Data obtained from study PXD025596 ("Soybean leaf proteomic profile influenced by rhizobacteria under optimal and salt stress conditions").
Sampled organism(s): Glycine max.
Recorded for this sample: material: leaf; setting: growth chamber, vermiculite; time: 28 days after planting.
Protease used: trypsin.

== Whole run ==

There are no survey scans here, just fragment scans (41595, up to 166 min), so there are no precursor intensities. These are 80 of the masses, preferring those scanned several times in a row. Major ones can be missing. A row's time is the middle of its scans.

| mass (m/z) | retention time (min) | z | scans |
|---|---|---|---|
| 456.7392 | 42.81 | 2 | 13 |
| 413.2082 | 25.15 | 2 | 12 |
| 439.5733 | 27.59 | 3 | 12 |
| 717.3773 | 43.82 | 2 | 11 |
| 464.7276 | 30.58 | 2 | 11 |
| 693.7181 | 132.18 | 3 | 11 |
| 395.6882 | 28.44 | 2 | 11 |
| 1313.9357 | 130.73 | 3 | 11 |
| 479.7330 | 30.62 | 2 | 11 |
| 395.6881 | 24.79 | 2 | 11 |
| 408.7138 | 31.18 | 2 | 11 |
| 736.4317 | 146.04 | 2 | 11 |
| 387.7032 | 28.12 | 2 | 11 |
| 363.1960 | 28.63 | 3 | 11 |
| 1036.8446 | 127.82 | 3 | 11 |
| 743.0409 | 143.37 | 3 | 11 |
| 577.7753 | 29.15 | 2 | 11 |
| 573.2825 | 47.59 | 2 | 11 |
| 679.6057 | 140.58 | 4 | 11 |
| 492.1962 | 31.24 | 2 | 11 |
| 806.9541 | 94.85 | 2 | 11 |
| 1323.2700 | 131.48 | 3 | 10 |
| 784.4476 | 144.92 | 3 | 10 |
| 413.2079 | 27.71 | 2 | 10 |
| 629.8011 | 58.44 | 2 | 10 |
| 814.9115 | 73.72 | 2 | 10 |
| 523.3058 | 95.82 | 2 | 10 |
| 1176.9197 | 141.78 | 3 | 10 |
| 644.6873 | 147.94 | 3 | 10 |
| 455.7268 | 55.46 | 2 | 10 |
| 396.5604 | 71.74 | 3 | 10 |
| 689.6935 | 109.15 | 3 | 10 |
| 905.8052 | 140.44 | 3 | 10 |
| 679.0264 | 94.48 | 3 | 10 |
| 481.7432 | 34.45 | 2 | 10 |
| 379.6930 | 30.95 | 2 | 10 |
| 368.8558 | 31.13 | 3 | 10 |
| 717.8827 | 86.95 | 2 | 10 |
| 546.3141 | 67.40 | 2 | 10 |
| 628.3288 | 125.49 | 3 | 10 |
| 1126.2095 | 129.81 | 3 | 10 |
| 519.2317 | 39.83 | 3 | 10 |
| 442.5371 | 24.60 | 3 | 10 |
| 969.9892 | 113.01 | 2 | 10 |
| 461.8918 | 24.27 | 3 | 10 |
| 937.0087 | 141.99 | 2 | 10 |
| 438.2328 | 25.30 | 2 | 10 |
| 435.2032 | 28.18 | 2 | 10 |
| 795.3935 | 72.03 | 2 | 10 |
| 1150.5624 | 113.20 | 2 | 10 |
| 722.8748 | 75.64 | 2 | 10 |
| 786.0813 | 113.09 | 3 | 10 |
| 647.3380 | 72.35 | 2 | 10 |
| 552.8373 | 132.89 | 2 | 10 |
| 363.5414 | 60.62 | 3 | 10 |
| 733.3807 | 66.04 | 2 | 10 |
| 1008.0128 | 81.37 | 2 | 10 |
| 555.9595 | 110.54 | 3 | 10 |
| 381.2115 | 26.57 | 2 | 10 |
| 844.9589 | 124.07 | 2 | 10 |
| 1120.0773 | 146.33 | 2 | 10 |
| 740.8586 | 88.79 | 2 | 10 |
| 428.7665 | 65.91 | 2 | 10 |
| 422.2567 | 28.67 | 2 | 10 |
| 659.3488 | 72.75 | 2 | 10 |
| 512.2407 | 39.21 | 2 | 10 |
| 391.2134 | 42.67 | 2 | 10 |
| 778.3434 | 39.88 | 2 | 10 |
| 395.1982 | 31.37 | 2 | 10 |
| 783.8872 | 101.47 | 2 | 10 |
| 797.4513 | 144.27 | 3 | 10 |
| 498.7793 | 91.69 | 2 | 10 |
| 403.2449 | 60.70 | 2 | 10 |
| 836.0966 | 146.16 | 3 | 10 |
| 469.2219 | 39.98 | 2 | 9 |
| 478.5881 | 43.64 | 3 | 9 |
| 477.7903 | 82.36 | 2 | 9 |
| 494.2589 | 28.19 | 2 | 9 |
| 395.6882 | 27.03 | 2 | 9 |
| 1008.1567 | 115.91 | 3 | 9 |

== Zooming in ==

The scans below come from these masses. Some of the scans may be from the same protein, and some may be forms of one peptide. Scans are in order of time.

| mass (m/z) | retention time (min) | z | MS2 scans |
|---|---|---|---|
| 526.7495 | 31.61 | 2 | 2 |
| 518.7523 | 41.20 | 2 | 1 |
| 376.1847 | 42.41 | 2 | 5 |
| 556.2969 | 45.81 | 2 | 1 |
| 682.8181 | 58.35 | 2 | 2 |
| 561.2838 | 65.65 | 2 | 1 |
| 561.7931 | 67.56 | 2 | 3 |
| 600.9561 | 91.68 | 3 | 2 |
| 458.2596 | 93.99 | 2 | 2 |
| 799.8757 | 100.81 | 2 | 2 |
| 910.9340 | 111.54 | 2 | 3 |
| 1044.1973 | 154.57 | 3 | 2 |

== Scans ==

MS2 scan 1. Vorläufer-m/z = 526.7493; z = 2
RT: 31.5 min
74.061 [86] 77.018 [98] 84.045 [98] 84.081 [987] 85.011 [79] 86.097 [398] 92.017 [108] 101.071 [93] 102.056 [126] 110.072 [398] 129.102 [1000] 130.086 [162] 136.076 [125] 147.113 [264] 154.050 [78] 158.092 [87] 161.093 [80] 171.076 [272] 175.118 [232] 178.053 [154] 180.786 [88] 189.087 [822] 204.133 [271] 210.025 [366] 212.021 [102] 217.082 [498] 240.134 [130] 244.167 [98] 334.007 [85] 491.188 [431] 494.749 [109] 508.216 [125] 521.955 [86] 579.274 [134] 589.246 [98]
Proposed sequence: SEEKDLM(+15.99)GK
Posterior probability: 99%
Close rivals: none close
Source protein: Tr-type G domain-containing protein (LOC100804251, I1KU21)
Peaks accounted for:
y1 147.11
y2 204.13
y5 579.27
b2 217.08
b5 589.25
y1-H2O 129.10
y1-NH3 130.09
a2 189.09
precursor-CH4SO++ 494.75
Imm-E-H2O 84.05
Imm-K-NH3 84.08
Imm-L/I 86.10
Imm-E 102.06

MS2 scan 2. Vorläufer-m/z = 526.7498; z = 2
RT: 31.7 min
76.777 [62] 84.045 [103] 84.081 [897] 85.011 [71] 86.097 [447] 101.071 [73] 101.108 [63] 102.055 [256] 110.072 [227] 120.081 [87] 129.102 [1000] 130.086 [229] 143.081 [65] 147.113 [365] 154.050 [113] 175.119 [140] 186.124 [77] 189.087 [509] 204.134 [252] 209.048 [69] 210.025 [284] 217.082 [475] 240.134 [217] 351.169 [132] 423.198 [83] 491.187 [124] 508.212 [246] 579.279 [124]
Same precursor as scan 1 and at about the same time. The peaks in common include that scan's b2, y1, y2 and y5.
Proposed sequence: SEEKDLM(+15.99)GK
Posterior probability: 99%
Close rivals: none close
Source protein: Tr-type G domain-containing protein (LOC100804251, I1KU21)
Peaks accounted for:
y1 147.11
y2 204.13
y3 351.17
y5 579.28
b2 217.08
y1-H2O 129.10
y1-NH3 130.09
y2-H2O 186.12
a2 189.09
Imm-E-H2O 84.05
Imm-K-NH3 84.08
Imm-L/I 86.10
Imm-K 101.11
Imm-E 102.06

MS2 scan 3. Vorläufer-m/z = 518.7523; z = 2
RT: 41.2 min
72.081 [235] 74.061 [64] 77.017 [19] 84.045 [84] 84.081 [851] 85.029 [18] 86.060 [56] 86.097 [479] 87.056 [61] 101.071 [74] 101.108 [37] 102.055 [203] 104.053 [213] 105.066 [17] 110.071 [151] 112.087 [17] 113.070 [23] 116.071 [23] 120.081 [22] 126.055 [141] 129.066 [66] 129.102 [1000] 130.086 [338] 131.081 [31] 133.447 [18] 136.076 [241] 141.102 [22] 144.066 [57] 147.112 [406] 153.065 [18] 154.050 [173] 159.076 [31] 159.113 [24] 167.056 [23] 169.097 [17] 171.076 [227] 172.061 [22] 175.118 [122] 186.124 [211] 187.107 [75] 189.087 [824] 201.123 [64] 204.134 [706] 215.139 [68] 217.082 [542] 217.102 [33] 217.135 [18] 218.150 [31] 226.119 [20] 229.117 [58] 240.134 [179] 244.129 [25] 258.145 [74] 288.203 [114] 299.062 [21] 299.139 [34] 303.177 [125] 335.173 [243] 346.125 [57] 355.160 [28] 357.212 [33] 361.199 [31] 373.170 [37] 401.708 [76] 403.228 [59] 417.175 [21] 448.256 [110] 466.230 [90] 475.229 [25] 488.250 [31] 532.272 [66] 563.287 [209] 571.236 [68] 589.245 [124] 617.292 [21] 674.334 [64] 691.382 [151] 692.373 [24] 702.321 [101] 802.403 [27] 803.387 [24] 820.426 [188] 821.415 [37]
Relative to scan 1, this peptide measures about 15.99 Da lighter. Shared peaks include that scan's b2, b5, y1 and y2. Shifted by that mass: that scan's y5 to 563.29.
Proposed sequence: SEEKDLMGK
Posterior probability: 99%
Close rivals: none close
Source protein: Tr-type G domain-containing protein (LOC100804251, I1KU21)
Peaks accounted for:
y1 147.11
y2 204.13
y3 335.17
y4 448.26
y5 563.29
y6 691.38
y7 820.43
y8++ 475.23
b2 217.08
b3 346.13
b5 589.25
b6 702.32
y1-H2O 129.10
y1-NH3 130.09
y2-H2O 186.12
y2-NH3 187.11
y7-H2O 802.40
y7-NH3 803.39
y7-H2O++ 401.71
y8-H2O++ 466.23
b5-H2O 571.24
a2 189.09
a6 674.33
int(DL-CO) 201.12
int(DL) 229.12
int(EK-H2O) 240.13
int(KD) 244.13
int(EK) 258.15
int(EKD-H2O) 355.16
int(KDL) 357.21
int(EKD) 373.17
int(KDLM) 488.25
Imm-E-H2O 84.05
Imm-K-NH3 84.08
Imm-L/I 86.10
Imm-K 101.11
Imm-E 102.06
Imm-M 104.05

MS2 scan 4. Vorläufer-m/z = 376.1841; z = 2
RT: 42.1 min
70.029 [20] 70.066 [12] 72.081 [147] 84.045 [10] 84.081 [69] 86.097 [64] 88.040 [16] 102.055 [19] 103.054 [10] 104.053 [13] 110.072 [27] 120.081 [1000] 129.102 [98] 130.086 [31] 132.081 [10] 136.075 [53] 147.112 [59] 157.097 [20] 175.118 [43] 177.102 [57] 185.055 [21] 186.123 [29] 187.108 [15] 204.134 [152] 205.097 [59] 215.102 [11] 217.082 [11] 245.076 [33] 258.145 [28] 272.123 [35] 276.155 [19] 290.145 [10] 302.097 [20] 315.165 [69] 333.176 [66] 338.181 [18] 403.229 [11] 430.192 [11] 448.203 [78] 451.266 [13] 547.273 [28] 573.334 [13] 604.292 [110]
Proposed sequence: FGVDEGK
Posterior probability: 99%
Close rivals: none close
Source protein: Tr-type G domain-containing protein (LOC100804251, I1KU21)
Peaks accounted for:
y1 147.11
y2 204.13
y3 333.18
y4 448.20
y5 547.27
y6 604.29
b2 205.10
y1-H2O 129.10
y1-NH3 130.09
y2-H2O 186.12
y2-NH3 187.11
y3-H2O 315.17
y4-H2O 430.19
a2 177.10
int(GV) 157.10
int(VD) 215.10
int(DE-CO) 217.08
int(DE) 245.08
int(GVD) 272.12
int(DEG) 302.10
Imm-V 72.08
Imm-E-H2O 84.05
Imm-K-NH3 84.08
Imm-D 88.04
Imm-E 102.06
Imm-F 120.08

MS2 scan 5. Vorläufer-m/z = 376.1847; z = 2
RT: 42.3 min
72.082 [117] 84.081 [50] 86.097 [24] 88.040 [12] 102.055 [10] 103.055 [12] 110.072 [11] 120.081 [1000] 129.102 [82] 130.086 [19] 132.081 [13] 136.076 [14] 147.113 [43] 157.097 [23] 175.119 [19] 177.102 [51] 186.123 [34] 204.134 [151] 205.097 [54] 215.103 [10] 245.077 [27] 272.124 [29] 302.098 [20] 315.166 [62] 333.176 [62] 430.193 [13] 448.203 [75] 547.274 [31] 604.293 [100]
The same precursor as scan 4 and at about the same time. Recurring here: scan 4's b2, y1, y2, y3, y4, y5 and y6.
Proposed sequence: FGVDEGK
Posterior probability: 99%
Close rivals: none close
Source protein: Tr-type G domain-containing protein (LOC100804251, I1KU21)
Peaks accounted for:
y1 147.11
y2 204.13
y3 333.18
y4 448.20
y5 547.27
y6 604.29
b2 205.10
y1-H2O 129.10
y1-NH3 130.09
y2-H2O 186.12
y3-H2O 315.17
y4-H2O 430.19
a2 177.10
int(GV) 157.10
int(VD) 215.10
int(DE) 245.08
int(GVD) 272.12
int(DEG) 302.10
Imm-V 72.08
Imm-K-NH3 84.08
Imm-D 88.04
Imm-E 102.06
Imm-F 120.08

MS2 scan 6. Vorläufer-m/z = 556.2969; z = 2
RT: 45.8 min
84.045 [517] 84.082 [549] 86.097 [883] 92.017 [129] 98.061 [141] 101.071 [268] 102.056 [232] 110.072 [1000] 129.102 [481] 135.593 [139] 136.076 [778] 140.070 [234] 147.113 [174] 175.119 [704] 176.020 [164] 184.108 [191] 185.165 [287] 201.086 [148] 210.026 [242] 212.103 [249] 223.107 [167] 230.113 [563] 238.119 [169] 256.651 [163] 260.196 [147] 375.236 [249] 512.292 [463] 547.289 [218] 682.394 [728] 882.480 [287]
Proposed sequence: QTAEGLHSIR
Posterior probability: 99%
Close rivals: none close
Source protein: Uncharacterized protein (LOC100807480, K7K1W5)
Peaks accounted for:
y1 175.12
y3 375.24
y4 512.29
y6 682.39
y8 882.48
b2 230.11
b2-H2O 212.10
a1 101.07
precursor-H2O++ 547.29
int(AE) 201.09
Imm-E-H2O 84.05
Imm-L/I 86.10
Imm-E 102.06
Imm-H 110.07

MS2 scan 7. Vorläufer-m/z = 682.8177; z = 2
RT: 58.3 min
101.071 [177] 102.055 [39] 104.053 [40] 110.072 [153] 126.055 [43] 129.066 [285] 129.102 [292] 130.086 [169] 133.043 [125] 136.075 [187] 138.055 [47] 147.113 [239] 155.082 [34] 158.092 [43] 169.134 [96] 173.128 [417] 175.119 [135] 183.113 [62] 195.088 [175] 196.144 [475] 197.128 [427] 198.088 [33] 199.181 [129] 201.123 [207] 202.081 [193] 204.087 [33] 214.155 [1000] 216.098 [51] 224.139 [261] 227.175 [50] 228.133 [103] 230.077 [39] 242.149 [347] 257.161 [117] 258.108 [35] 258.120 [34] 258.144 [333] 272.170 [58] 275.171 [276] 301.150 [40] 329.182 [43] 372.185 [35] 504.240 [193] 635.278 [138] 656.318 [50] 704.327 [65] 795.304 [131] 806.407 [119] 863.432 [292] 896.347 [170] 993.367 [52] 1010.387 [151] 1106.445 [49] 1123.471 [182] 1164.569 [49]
Proposed sequence: QIINTC(+57.02)MNDQK
Posterior probability: 99%
Close rivals: none close
Source protein: Tr-type G domain-containing protein (LOC100804251, I1KU21)
Peaks accounted for:
y1 147.11
y2 275.17
y4 504.24
y5 635.28
y6 795.30
y7 896.35
y8 1010.39
y9 1123.47
b2 242.15
y1-H2O 129.10
y1-NH3 130.09
y2-H2O 257.16
y2-NH3 258.14
y3-H2O 372.19
y8-NH3 993.37
y9-NH3 1106.45
b2-H2O 224.14
a1 101.07
a2 214.16
int(NT-H2O) 198.09
int(II-CO) 199.18
int(ND-CO) 202.08
int(NT) 216.10
int(II) 227.18
int(IN) 228.13
int(ND) 230.08
int(INT) 329.18
Imm-M 104.05
Imm-C(cam) 133.04

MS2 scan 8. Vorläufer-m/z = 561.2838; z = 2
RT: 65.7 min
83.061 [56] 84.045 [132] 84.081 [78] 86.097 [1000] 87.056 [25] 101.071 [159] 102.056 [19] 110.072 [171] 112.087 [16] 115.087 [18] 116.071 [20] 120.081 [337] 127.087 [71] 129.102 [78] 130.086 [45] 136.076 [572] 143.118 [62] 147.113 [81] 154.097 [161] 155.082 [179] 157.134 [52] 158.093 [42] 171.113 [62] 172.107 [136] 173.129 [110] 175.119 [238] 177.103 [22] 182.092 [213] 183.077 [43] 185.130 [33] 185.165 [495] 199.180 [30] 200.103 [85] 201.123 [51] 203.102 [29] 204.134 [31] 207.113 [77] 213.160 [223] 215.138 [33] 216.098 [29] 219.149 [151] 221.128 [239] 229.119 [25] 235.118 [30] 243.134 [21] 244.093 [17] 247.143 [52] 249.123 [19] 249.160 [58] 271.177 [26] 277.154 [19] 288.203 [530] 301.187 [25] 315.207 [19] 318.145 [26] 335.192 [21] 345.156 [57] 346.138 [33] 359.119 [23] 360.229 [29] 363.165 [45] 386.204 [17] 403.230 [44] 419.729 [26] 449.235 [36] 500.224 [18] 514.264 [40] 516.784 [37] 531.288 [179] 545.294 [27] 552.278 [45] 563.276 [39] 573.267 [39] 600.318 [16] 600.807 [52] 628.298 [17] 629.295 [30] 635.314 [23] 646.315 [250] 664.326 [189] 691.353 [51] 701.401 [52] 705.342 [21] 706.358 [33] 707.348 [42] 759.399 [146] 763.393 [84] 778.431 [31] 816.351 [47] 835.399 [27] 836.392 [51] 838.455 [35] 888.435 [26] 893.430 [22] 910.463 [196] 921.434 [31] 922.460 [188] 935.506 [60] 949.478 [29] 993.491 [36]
Proposed sequence: QAYLDQDLR
Posterior probability: 99%
Close rivals: none close
Source protein: Uncharacterized protein (LOC100807480, K7K1W5)
Peaks accounted for:
y1 175.12
y2 288.20
y3 403.23
y4 531.29
y5 646.32
y6 759.40
y7 922.46
y8 993.49
b2 200.10
b3 363.17
y1-NH3 158.09
y2-NH3 271.18
y3-NH3 386.20
y4-NH3 514.26
y5-H2O 628.30
b2-H2O 182.09
b2-NH3 183.08
b3-H2O 345.16
b3-NH3 346.14
b5-H2O 573.27
b7-H2O 816.35
a1 101.07
a2 172.11
precursor-H2O++ 552.28
int(LD-CO) 201.12
int(DQ-CO) 216.10
int(LD) 229.12
int(DQ) 244.09
int(YL-CO) 249.16
int(YL) 277.15
int(DQD) 359.12
Imm-Q-NH3 84.05
Imm-L/I 86.10
Imm-R-NH3 112.09
Imm-Y 136.08
Likely interfering peptide: LVFVTNNSTK, charge 2, m/z 561.81; its peaks: y1 147.11, b2 213.16, y3 335.19, b3 360.23, y4 449.24, y5 563.28, y6 664.33, y7 763.39, y8 910.46

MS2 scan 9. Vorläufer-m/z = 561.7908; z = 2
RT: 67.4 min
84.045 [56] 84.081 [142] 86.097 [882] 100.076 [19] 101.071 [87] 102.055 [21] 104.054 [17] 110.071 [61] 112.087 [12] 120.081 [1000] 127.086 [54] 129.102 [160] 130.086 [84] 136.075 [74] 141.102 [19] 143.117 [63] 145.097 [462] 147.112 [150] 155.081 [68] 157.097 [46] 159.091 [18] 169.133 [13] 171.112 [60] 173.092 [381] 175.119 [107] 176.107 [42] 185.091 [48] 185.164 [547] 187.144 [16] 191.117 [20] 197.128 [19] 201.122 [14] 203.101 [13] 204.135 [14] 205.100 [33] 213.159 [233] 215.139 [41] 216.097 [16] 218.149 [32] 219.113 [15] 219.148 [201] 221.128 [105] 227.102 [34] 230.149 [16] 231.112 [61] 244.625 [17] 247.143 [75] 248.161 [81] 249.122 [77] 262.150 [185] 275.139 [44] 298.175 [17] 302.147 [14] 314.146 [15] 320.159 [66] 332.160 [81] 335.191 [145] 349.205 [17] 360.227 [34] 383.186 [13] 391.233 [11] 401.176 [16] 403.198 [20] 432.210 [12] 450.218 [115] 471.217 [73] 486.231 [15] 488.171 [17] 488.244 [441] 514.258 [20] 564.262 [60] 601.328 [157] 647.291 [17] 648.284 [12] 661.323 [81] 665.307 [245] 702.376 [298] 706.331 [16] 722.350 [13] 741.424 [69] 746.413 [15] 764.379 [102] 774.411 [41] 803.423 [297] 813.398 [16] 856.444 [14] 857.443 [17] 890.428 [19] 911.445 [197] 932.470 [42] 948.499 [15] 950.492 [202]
Proposed sequence: TAFTTLPESR
Posterior probability: 99%
Close rivals: none close
Source protein: Uncharacterized protein (LOC100807480, K7K1W5)
Peaks accounted for:
y1 175.12
y2 262.15
y4 488.24
y5 601.33
y6 702.38
y7 803.42
y8 950.49
b2 173.09
b3 320.16
y4-NH3 471.22
b2-H2O 155.08
b3-H2O 302.15
b4-H2O 403.20
a2 145.10
int(TT-H2O) 185.09
int(TL-CO) 187.14
int(AF-CO) 191.12
int(TL-H2O) 197.13
int(TT) 203.10
int(TL) 215.14
int(AF) 219.11
int(FT-CO) 221.13
int(PE) 227.10
int(FT-H2O) 231.11
int(FT) 249.12
Imm-E-H2O 84.05
Imm-L/I 86.10
Imm-E 102.06
Imm-R-NH3 112.09
Imm-F 120.08

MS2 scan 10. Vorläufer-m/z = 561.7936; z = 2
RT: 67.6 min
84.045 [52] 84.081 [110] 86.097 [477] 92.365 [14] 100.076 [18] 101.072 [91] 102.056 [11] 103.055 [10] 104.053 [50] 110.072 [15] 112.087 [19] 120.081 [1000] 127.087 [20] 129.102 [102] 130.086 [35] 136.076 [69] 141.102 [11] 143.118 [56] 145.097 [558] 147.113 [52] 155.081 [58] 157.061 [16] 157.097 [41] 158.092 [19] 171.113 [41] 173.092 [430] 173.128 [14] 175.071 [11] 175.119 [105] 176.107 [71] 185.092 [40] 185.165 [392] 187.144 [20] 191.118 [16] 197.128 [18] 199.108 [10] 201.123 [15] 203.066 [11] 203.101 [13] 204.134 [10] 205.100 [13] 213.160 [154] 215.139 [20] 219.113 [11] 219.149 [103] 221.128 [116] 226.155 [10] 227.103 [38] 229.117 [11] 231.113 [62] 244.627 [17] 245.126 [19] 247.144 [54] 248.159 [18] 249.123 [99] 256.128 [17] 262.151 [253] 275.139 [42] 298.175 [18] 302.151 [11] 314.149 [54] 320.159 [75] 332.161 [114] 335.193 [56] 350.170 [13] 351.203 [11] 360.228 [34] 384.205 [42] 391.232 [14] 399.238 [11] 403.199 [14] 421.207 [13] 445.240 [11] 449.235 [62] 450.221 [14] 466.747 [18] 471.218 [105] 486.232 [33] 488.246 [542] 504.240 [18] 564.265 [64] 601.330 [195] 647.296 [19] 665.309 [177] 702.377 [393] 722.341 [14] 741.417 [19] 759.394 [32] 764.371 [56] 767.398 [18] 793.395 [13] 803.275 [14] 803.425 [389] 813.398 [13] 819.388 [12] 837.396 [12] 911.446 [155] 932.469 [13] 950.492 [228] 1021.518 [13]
The same precursor as scan 9 and at about the same time. The peaks in common include that scan's b3, y1, y2, y4, y5, y6, y7 and y8.
Proposed sequence: TAFTTLPESR
Posterior probability: 99%
Close rivals: none close
Source protein: Uncharacterized protein (LOC100807480, K7K1W5)
Peaks accounted for:
y1 175.12
y2 262.15
y4 488.25
y5 601.33
y6 702.38
y7 803.43
y8 950.49
b2 173.09
b3 320.16
b4 421.21
y1-NH3 158.09
y2-NH3 245.13
y4-NH3 471.22
y8-H2O++ 466.75
b2-H2O 155.08
b3-H2O 302.15
b4-H2O 403.20
b5-H2O 504.24
a2 145.10
int(TT-H2O) 185.09
int(TL-CO) 187.14
int(AF-CO) 191.12
int(TL-H2O) 197.13
int(PE-CO) 199.11
int(TT) 203.10
int(TL) 215.14
int(AF) 219.11
int(FT-CO) 221.13
int(PE) 227.10
int(FT-H2O) 231.11
int(FT) 249.12
int(FTT-H2O) 332.16
int(FTT) 350.17
Imm-E-H2O 84.05
Imm-L/I 86.10
Imm-E 102.06
Imm-R-NH3 112.09
Imm-F 120.08

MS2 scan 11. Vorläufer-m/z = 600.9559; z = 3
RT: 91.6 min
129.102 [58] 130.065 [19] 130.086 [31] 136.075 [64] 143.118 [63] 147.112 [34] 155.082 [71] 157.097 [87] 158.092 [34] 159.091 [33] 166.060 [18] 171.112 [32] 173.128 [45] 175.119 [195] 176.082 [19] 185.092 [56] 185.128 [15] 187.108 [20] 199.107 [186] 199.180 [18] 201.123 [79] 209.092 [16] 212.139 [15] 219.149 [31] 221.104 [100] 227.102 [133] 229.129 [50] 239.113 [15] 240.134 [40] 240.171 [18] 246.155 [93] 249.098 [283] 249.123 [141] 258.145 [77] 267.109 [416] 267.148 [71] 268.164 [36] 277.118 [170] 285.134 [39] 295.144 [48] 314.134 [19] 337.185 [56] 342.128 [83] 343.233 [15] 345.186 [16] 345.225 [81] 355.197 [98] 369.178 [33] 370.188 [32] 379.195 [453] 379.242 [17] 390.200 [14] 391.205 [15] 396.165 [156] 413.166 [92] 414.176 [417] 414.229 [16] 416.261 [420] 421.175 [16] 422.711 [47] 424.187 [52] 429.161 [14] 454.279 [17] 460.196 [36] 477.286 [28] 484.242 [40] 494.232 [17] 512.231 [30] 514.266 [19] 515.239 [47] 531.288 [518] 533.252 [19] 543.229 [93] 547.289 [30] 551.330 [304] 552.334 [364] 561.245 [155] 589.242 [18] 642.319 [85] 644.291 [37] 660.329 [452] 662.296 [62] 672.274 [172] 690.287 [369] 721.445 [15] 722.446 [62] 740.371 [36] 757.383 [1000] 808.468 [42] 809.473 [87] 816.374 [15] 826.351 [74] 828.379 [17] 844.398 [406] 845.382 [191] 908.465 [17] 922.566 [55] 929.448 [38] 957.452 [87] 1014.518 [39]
Proposed sequence: EHFFEPGLSPEDAVAR
Posterior probability: 99%
Close rivals: none close
Source protein: Uncharacterized protein (LOC100807480, K7K1W5)
Peaks accounted for:
y1 175.12
y2 246.16
y3 345.23
y4 416.26
y5 531.29
y6 660.33
y7 757.38
y7++ 379.20
y8++ 422.71
y10 1014.52
b2 267.11
b3 414.18
b4 561.25
b5 690.29
b8 957.45
y1-NH3 158.09
y2-NH3 229.13
y5-NH3 514.27
y6-H2O 642.32
y7-H2O++ 370.19
y11-H2O++ 547.29
b2-H2O 249.10
b3-H2O 396.17
b4-H2O 543.23
b5-H2O 672.27
b7-H2O 826.35
a2 239.11
a4 533.25
a5 662.30
a8 929.45
int(GL-CO) 143.12
int(PG) 155.08
int(SP-CO) 157.10
int(GL) 171.11
int(LS-CO) 173.13
int(SP) 185.09
int(EP-CO) 199.11
int(LS) 201.12
int(EP-H2O) 209.09
int(EP) 227.10
int(GLS-H2O) 240.13
int(FE-CO) 249.12
int(GLS) 258.15
int(FF-CO) 267.15
int(PGL) 268.16
int(FE) 277.12
int(HF) 285.13
int(FF) 295.14
int(SPE) 314.13
int(PED) 342.13
int(PGLS) 355.20
int(PEDA) 413.17
int(FFE) 424.19
int(SPED) 429.16
int(PEDAV) 512.23

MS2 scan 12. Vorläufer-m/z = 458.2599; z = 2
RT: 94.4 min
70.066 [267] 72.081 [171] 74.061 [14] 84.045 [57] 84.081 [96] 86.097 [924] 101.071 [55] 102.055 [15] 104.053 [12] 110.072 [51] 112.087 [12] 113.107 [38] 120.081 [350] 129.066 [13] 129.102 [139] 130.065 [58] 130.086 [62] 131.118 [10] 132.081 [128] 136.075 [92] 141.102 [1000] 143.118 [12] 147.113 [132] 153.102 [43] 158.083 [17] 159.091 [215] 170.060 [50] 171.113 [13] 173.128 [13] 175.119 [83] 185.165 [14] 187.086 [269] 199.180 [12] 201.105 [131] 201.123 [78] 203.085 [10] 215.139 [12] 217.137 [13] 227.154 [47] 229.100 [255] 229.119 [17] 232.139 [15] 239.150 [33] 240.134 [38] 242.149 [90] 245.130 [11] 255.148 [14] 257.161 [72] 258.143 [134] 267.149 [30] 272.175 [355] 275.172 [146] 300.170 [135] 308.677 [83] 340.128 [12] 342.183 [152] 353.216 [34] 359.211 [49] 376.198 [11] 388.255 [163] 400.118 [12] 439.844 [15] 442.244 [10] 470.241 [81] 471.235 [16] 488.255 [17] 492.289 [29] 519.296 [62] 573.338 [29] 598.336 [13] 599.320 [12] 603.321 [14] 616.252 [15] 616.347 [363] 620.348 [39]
Proposed sequence: LWPMLQK
Posterior probability: 98%
Close rivals: none close
Source protein: Tr-type G domain-containing protein (LOC100804251, I1KU21)
Peaks accounted for:
y1 147.11
y2 275.17
y3 388.26
y4 519.30
y5 616.35
y5++ 308.68
b2 300.17
y1-H2O 129.10
y1-NH3 130.09
y2-H2O 257.16
y2-NH3 258.14
y5-NH3 599.32
a2 272.18
int(PM-CO) 201.11
int(ML-CO) 217.14
int(PM) 229.10
int(LQ) 242.15
int(ML) 245.13
int(PML) 342.18
int(PMLQ) 470.24
Imm-P 70.07
Imm-Q-NH3 84.05
Imm-K-NH3 84.08
Imm-L/I 86.10
Imm-Q 101.07
Imm-M 104.05
Imm-W 159.09

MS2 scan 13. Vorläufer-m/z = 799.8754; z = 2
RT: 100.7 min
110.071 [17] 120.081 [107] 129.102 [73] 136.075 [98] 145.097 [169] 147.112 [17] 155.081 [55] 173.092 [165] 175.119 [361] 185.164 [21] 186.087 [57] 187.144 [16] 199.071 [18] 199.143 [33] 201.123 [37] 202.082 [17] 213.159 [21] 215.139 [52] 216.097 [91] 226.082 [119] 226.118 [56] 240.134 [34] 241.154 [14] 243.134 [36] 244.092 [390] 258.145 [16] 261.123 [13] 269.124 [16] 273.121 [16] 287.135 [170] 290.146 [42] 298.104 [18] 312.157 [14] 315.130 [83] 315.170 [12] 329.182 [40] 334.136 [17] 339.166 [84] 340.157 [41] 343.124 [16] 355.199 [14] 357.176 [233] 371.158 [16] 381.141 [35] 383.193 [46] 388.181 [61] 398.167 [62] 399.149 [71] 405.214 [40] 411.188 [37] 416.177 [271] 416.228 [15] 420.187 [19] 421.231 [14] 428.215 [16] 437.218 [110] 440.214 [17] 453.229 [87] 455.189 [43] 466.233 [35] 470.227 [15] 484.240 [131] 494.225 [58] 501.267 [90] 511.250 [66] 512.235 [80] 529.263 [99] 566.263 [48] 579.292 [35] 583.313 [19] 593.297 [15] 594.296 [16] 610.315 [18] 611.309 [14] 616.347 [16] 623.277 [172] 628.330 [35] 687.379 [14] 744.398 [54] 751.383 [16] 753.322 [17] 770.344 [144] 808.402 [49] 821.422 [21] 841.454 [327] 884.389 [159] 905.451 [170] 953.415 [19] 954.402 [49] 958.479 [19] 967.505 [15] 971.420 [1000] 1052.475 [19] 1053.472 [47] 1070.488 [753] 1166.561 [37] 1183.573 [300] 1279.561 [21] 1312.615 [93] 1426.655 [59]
Proposed sequence: TANELVSNFGEFDR
Posterior probability: 99%
Close rivals: none close
Source protein: Uncharacterized protein (LOC100807480, K7K1W5)
Peaks accounted for:
y1 175.12
y2 290.15
y3 437.22
y5 623.28
y6 770.34
y7 884.39
y8 971.42
y9 1070.49
y10 1183.57
y11 1312.62
y12 1426.66
b2 173.09
b3 287.14
b4 416.18
b5 529.26
b6 628.33
y2-NH3 273.12
y3-NH3 420.19
y6-NH3 753.32
y8-H2O 953.42
y8-NH3 954.40
y9-H2O 1052.48
y9-NH3 1053.47
b2-H2O 155.08
b3-H2O 269.12
b4-H2O 398.17
b4-NH3 399.15
b5-H2O 511.25
b5-NH3 512.24
b6-H2O 610.32
b6-NH3 611.31
a2 145.10
a4 388.18
a5 501.27
int(LV-CO) 185.16
int(AN) 186.09
int(SN) 202.08
int(LV) 213.16
int(EL-CO) 215.14
int(NE-CO) 216.10
int(NE-H2O) 226.08
int(EL) 243.13
int(NE) 244.09
int(ANE) 315.13
int(FGE) 334.14
int(NEL-H2O) 339.17
int(NEL) 357.18
int(ANEL) 428.22
Imm-F 120.08
Likely interfering peptide: EKFPGANDFGSEVIPGATSIGM(+15.99)R, charge 3, m/z 799.39; its peaks: b2 258.15, b3 405.21, y5 579.29, y8 808.40, y9 905.45, b12 1279.56

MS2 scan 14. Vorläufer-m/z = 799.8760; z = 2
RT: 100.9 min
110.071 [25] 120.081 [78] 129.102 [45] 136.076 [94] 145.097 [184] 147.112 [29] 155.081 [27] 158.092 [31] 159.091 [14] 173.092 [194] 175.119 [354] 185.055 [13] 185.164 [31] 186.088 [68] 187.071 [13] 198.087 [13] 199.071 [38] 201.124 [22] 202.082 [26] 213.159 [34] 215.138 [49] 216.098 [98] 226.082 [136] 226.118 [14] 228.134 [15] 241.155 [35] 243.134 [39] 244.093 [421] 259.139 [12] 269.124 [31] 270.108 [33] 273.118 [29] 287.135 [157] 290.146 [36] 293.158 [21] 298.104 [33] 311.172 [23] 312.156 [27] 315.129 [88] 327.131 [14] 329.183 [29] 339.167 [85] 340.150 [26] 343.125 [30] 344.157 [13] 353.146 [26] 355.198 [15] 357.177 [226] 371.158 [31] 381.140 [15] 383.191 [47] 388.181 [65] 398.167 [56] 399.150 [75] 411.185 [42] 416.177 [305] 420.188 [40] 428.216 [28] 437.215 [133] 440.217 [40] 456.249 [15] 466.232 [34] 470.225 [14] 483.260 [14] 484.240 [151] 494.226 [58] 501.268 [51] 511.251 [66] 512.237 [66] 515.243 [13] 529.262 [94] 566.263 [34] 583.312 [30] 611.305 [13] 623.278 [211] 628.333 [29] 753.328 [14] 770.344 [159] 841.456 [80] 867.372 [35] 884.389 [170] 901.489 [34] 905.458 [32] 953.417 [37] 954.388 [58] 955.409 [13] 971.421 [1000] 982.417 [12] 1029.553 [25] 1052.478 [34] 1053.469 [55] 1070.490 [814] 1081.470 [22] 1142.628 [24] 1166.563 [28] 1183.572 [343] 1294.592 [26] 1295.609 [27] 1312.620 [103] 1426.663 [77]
The same precursor as scan 13 and at about the same time. Shared peaks include that scan's y5, y6, y7, y8, y9, y10, y11 and y12.
Proposed sequence: TANELVSNFGEFDR
Posterior probability: 99%
Close rivals: none close
Source protein: Uncharacterized protein (LOC100807480, K7K1W5)
Peaks accounted for:
y1 175.12
y2 290.15
y3 437.22
y4 566.26
y5 623.28
y6 770.34
y7 884.39
y8 971.42
y9 1070.49
y10 1183.57
y11 1312.62
y12 1426.66
b2 173.09
b3 287.14
b4 416.18
b5 529.26
b6 628.33
y1-NH3 158.09
y2-NH3 273.12
y3-NH3 420.19
y8-H2O 953.42
y8-NH3 954.39
y9-H2O 1052.48
y9-NH3 1053.47
b2-H2O 155.08
b3-H2O 269.12
b3-NH3 270.11
b4-H2O 398.17
b4-NH3 399.15
b5-H2O 511.25
b5-NH3 512.24
b6-NH3 611.31
a2 145.10
a3 259.14
a4 388.18
a5 501.27
int(LV-CO) 185.16
int(AN) 186.09
int(GE) 187.07
int(SN) 202.08
int(LV) 213.16
int(EL-CO) 215.14
int(NE-CO) 216.10
int(NE-H2O) 226.08
int(EL) 243.13
int(NE) 244.09
int(ANE) 315.13
int(NEL-H2O) 339.17
int(NEL) 357.18
int(ANEL) 428.22
int(NELV) 456.25
Imm-F 120.08

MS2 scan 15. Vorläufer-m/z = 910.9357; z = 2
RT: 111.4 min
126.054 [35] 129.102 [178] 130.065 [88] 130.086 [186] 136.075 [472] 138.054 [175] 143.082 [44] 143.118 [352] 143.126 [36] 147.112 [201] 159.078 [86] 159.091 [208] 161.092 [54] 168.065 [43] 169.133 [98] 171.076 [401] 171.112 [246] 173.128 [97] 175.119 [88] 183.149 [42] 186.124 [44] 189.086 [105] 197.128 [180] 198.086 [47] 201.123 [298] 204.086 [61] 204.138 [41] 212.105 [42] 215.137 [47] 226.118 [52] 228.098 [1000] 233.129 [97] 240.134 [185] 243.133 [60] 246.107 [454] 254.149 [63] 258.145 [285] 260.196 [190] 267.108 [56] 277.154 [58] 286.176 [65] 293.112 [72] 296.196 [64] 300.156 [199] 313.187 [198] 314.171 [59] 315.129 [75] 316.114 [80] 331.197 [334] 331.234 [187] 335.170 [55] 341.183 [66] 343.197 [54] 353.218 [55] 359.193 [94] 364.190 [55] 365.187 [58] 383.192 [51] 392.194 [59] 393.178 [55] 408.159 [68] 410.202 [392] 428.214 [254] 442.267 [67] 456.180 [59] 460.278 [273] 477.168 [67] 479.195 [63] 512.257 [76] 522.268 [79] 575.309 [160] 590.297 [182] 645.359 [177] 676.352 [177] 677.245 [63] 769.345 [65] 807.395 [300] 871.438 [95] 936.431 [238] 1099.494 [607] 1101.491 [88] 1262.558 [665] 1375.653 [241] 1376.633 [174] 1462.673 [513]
Proposed sequence: STGISLYYEMTDEALK
Posterior probability: 99%
Close rivals: none close
Source protein: Tr-type G domain-containing protein (LOC100804251, I1KU21)
Peaks accounted for:
y1 147.11
y2 260.20
y3 331.23
y4 460.28
y5 575.31
y6 676.35
y7 807.40
y8 936.43
y9 1099.49
y10 1262.56
y11 1375.65
y12 1462.67
b2 189.09
b3 246.11
b4 359.19
y1-H2O 129.10
y1-NH3 130.09
y4-H2O 442.27
b2-H2O 171.08
b3-H2O 228.10
b4-H2O 341.18
b5-H2O 428.21
a2 161.09
a4 331.20
int(GI-CO) 143.12
int(TG) 159.08
int(GI) 171.11
int(IS-CO) 173.13
int(IS) 201.12
int(GIS-H2O) 240.13
int(GIS) 258.15
int(LY) 277.15
int(YE) 293.11
int(EAL) 314.17
int(DEA) 316.11
Imm-Y 136.08

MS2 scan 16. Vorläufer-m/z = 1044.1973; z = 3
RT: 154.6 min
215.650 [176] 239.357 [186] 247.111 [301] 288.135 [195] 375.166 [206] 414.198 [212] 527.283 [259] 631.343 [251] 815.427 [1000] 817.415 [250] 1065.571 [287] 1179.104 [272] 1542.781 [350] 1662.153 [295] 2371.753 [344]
Proposed sequence: VM(+15.99)QTWLPASSALLEMMIFHLPSPSTAQK
Posterior probability: 55%
Close rivals: none close
Source protein: Tr-type G domain-containing protein (LOC100804251, I1KU21), if the peptide is right
Peaks accounted for:
y6 631.34
y8 815.43
y10 1065.57
b2 247.11
b3 375.17
int(TW) 288.14
int(PASSA) 414.20
int(PASSAL) 527.28

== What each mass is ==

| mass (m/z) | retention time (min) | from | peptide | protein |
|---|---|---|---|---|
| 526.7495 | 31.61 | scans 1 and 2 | SEEKDLM(+15.99)GK | Tr-type G domain-containing protein (I1KU21) |
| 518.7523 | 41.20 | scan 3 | SEEKDLMGK | Tr-type G domain-containing protein (I1KU21) |
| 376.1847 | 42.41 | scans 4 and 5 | FGVDEGK | Tr-type G domain-containing protein (I1KU21) |
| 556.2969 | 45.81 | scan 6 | QTAEGLHSIR | Uncharacterized protein (K7K1W5) |
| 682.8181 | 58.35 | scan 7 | QIINTC(+57.02)MNDQK | Tr-type G domain-containing protein (I1KU21) |
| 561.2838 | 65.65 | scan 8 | QAYLDQDLR | Uncharacterized protein (K7K1W5) |
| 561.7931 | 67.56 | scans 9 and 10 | TAFTTLPESR | Uncharacterized protein (K7K1W5) |
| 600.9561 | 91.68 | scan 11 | EHFFEPGLSPEDAVAR | Uncharacterized protein (K7K1W5) |
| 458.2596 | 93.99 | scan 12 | LWPMLQK | Tr-type G domain-containing protein (I1KU21) |
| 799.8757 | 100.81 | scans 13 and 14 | TANELVSNFGEFDR | Uncharacterized protein (K7K1W5) |
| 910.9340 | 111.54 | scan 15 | STGISLYYEMTDEALK | Tr-type G domain-containing protein (I1KU21) |
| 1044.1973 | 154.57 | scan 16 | VM(+15.99)QTWLPASSALLEMMIFHLPSPSTAQK (uncertain) | Tr-type G domain-containing protein (I1KU21), if the peptide is right |

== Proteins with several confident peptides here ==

- Scans 1, 2, 3, 4, 5, 7, 12 and 15: 5 peptides of Tr-type G domain-containing protein (LOC100804251, I1KU21). These scans cover residues 72-87, 233-239, 281-291, 294-300 and 307-315 of its 843 residues. Scan 16 may belong here too.
- Scans 6, 8, 9, 10, 11, 13 and 14: 5 peptides of Uncharacterized protein (LOC100807480, K7K1W5). These scans cover residues 132-147, 150-159, 178-196 and 203-216 of its 245 residues.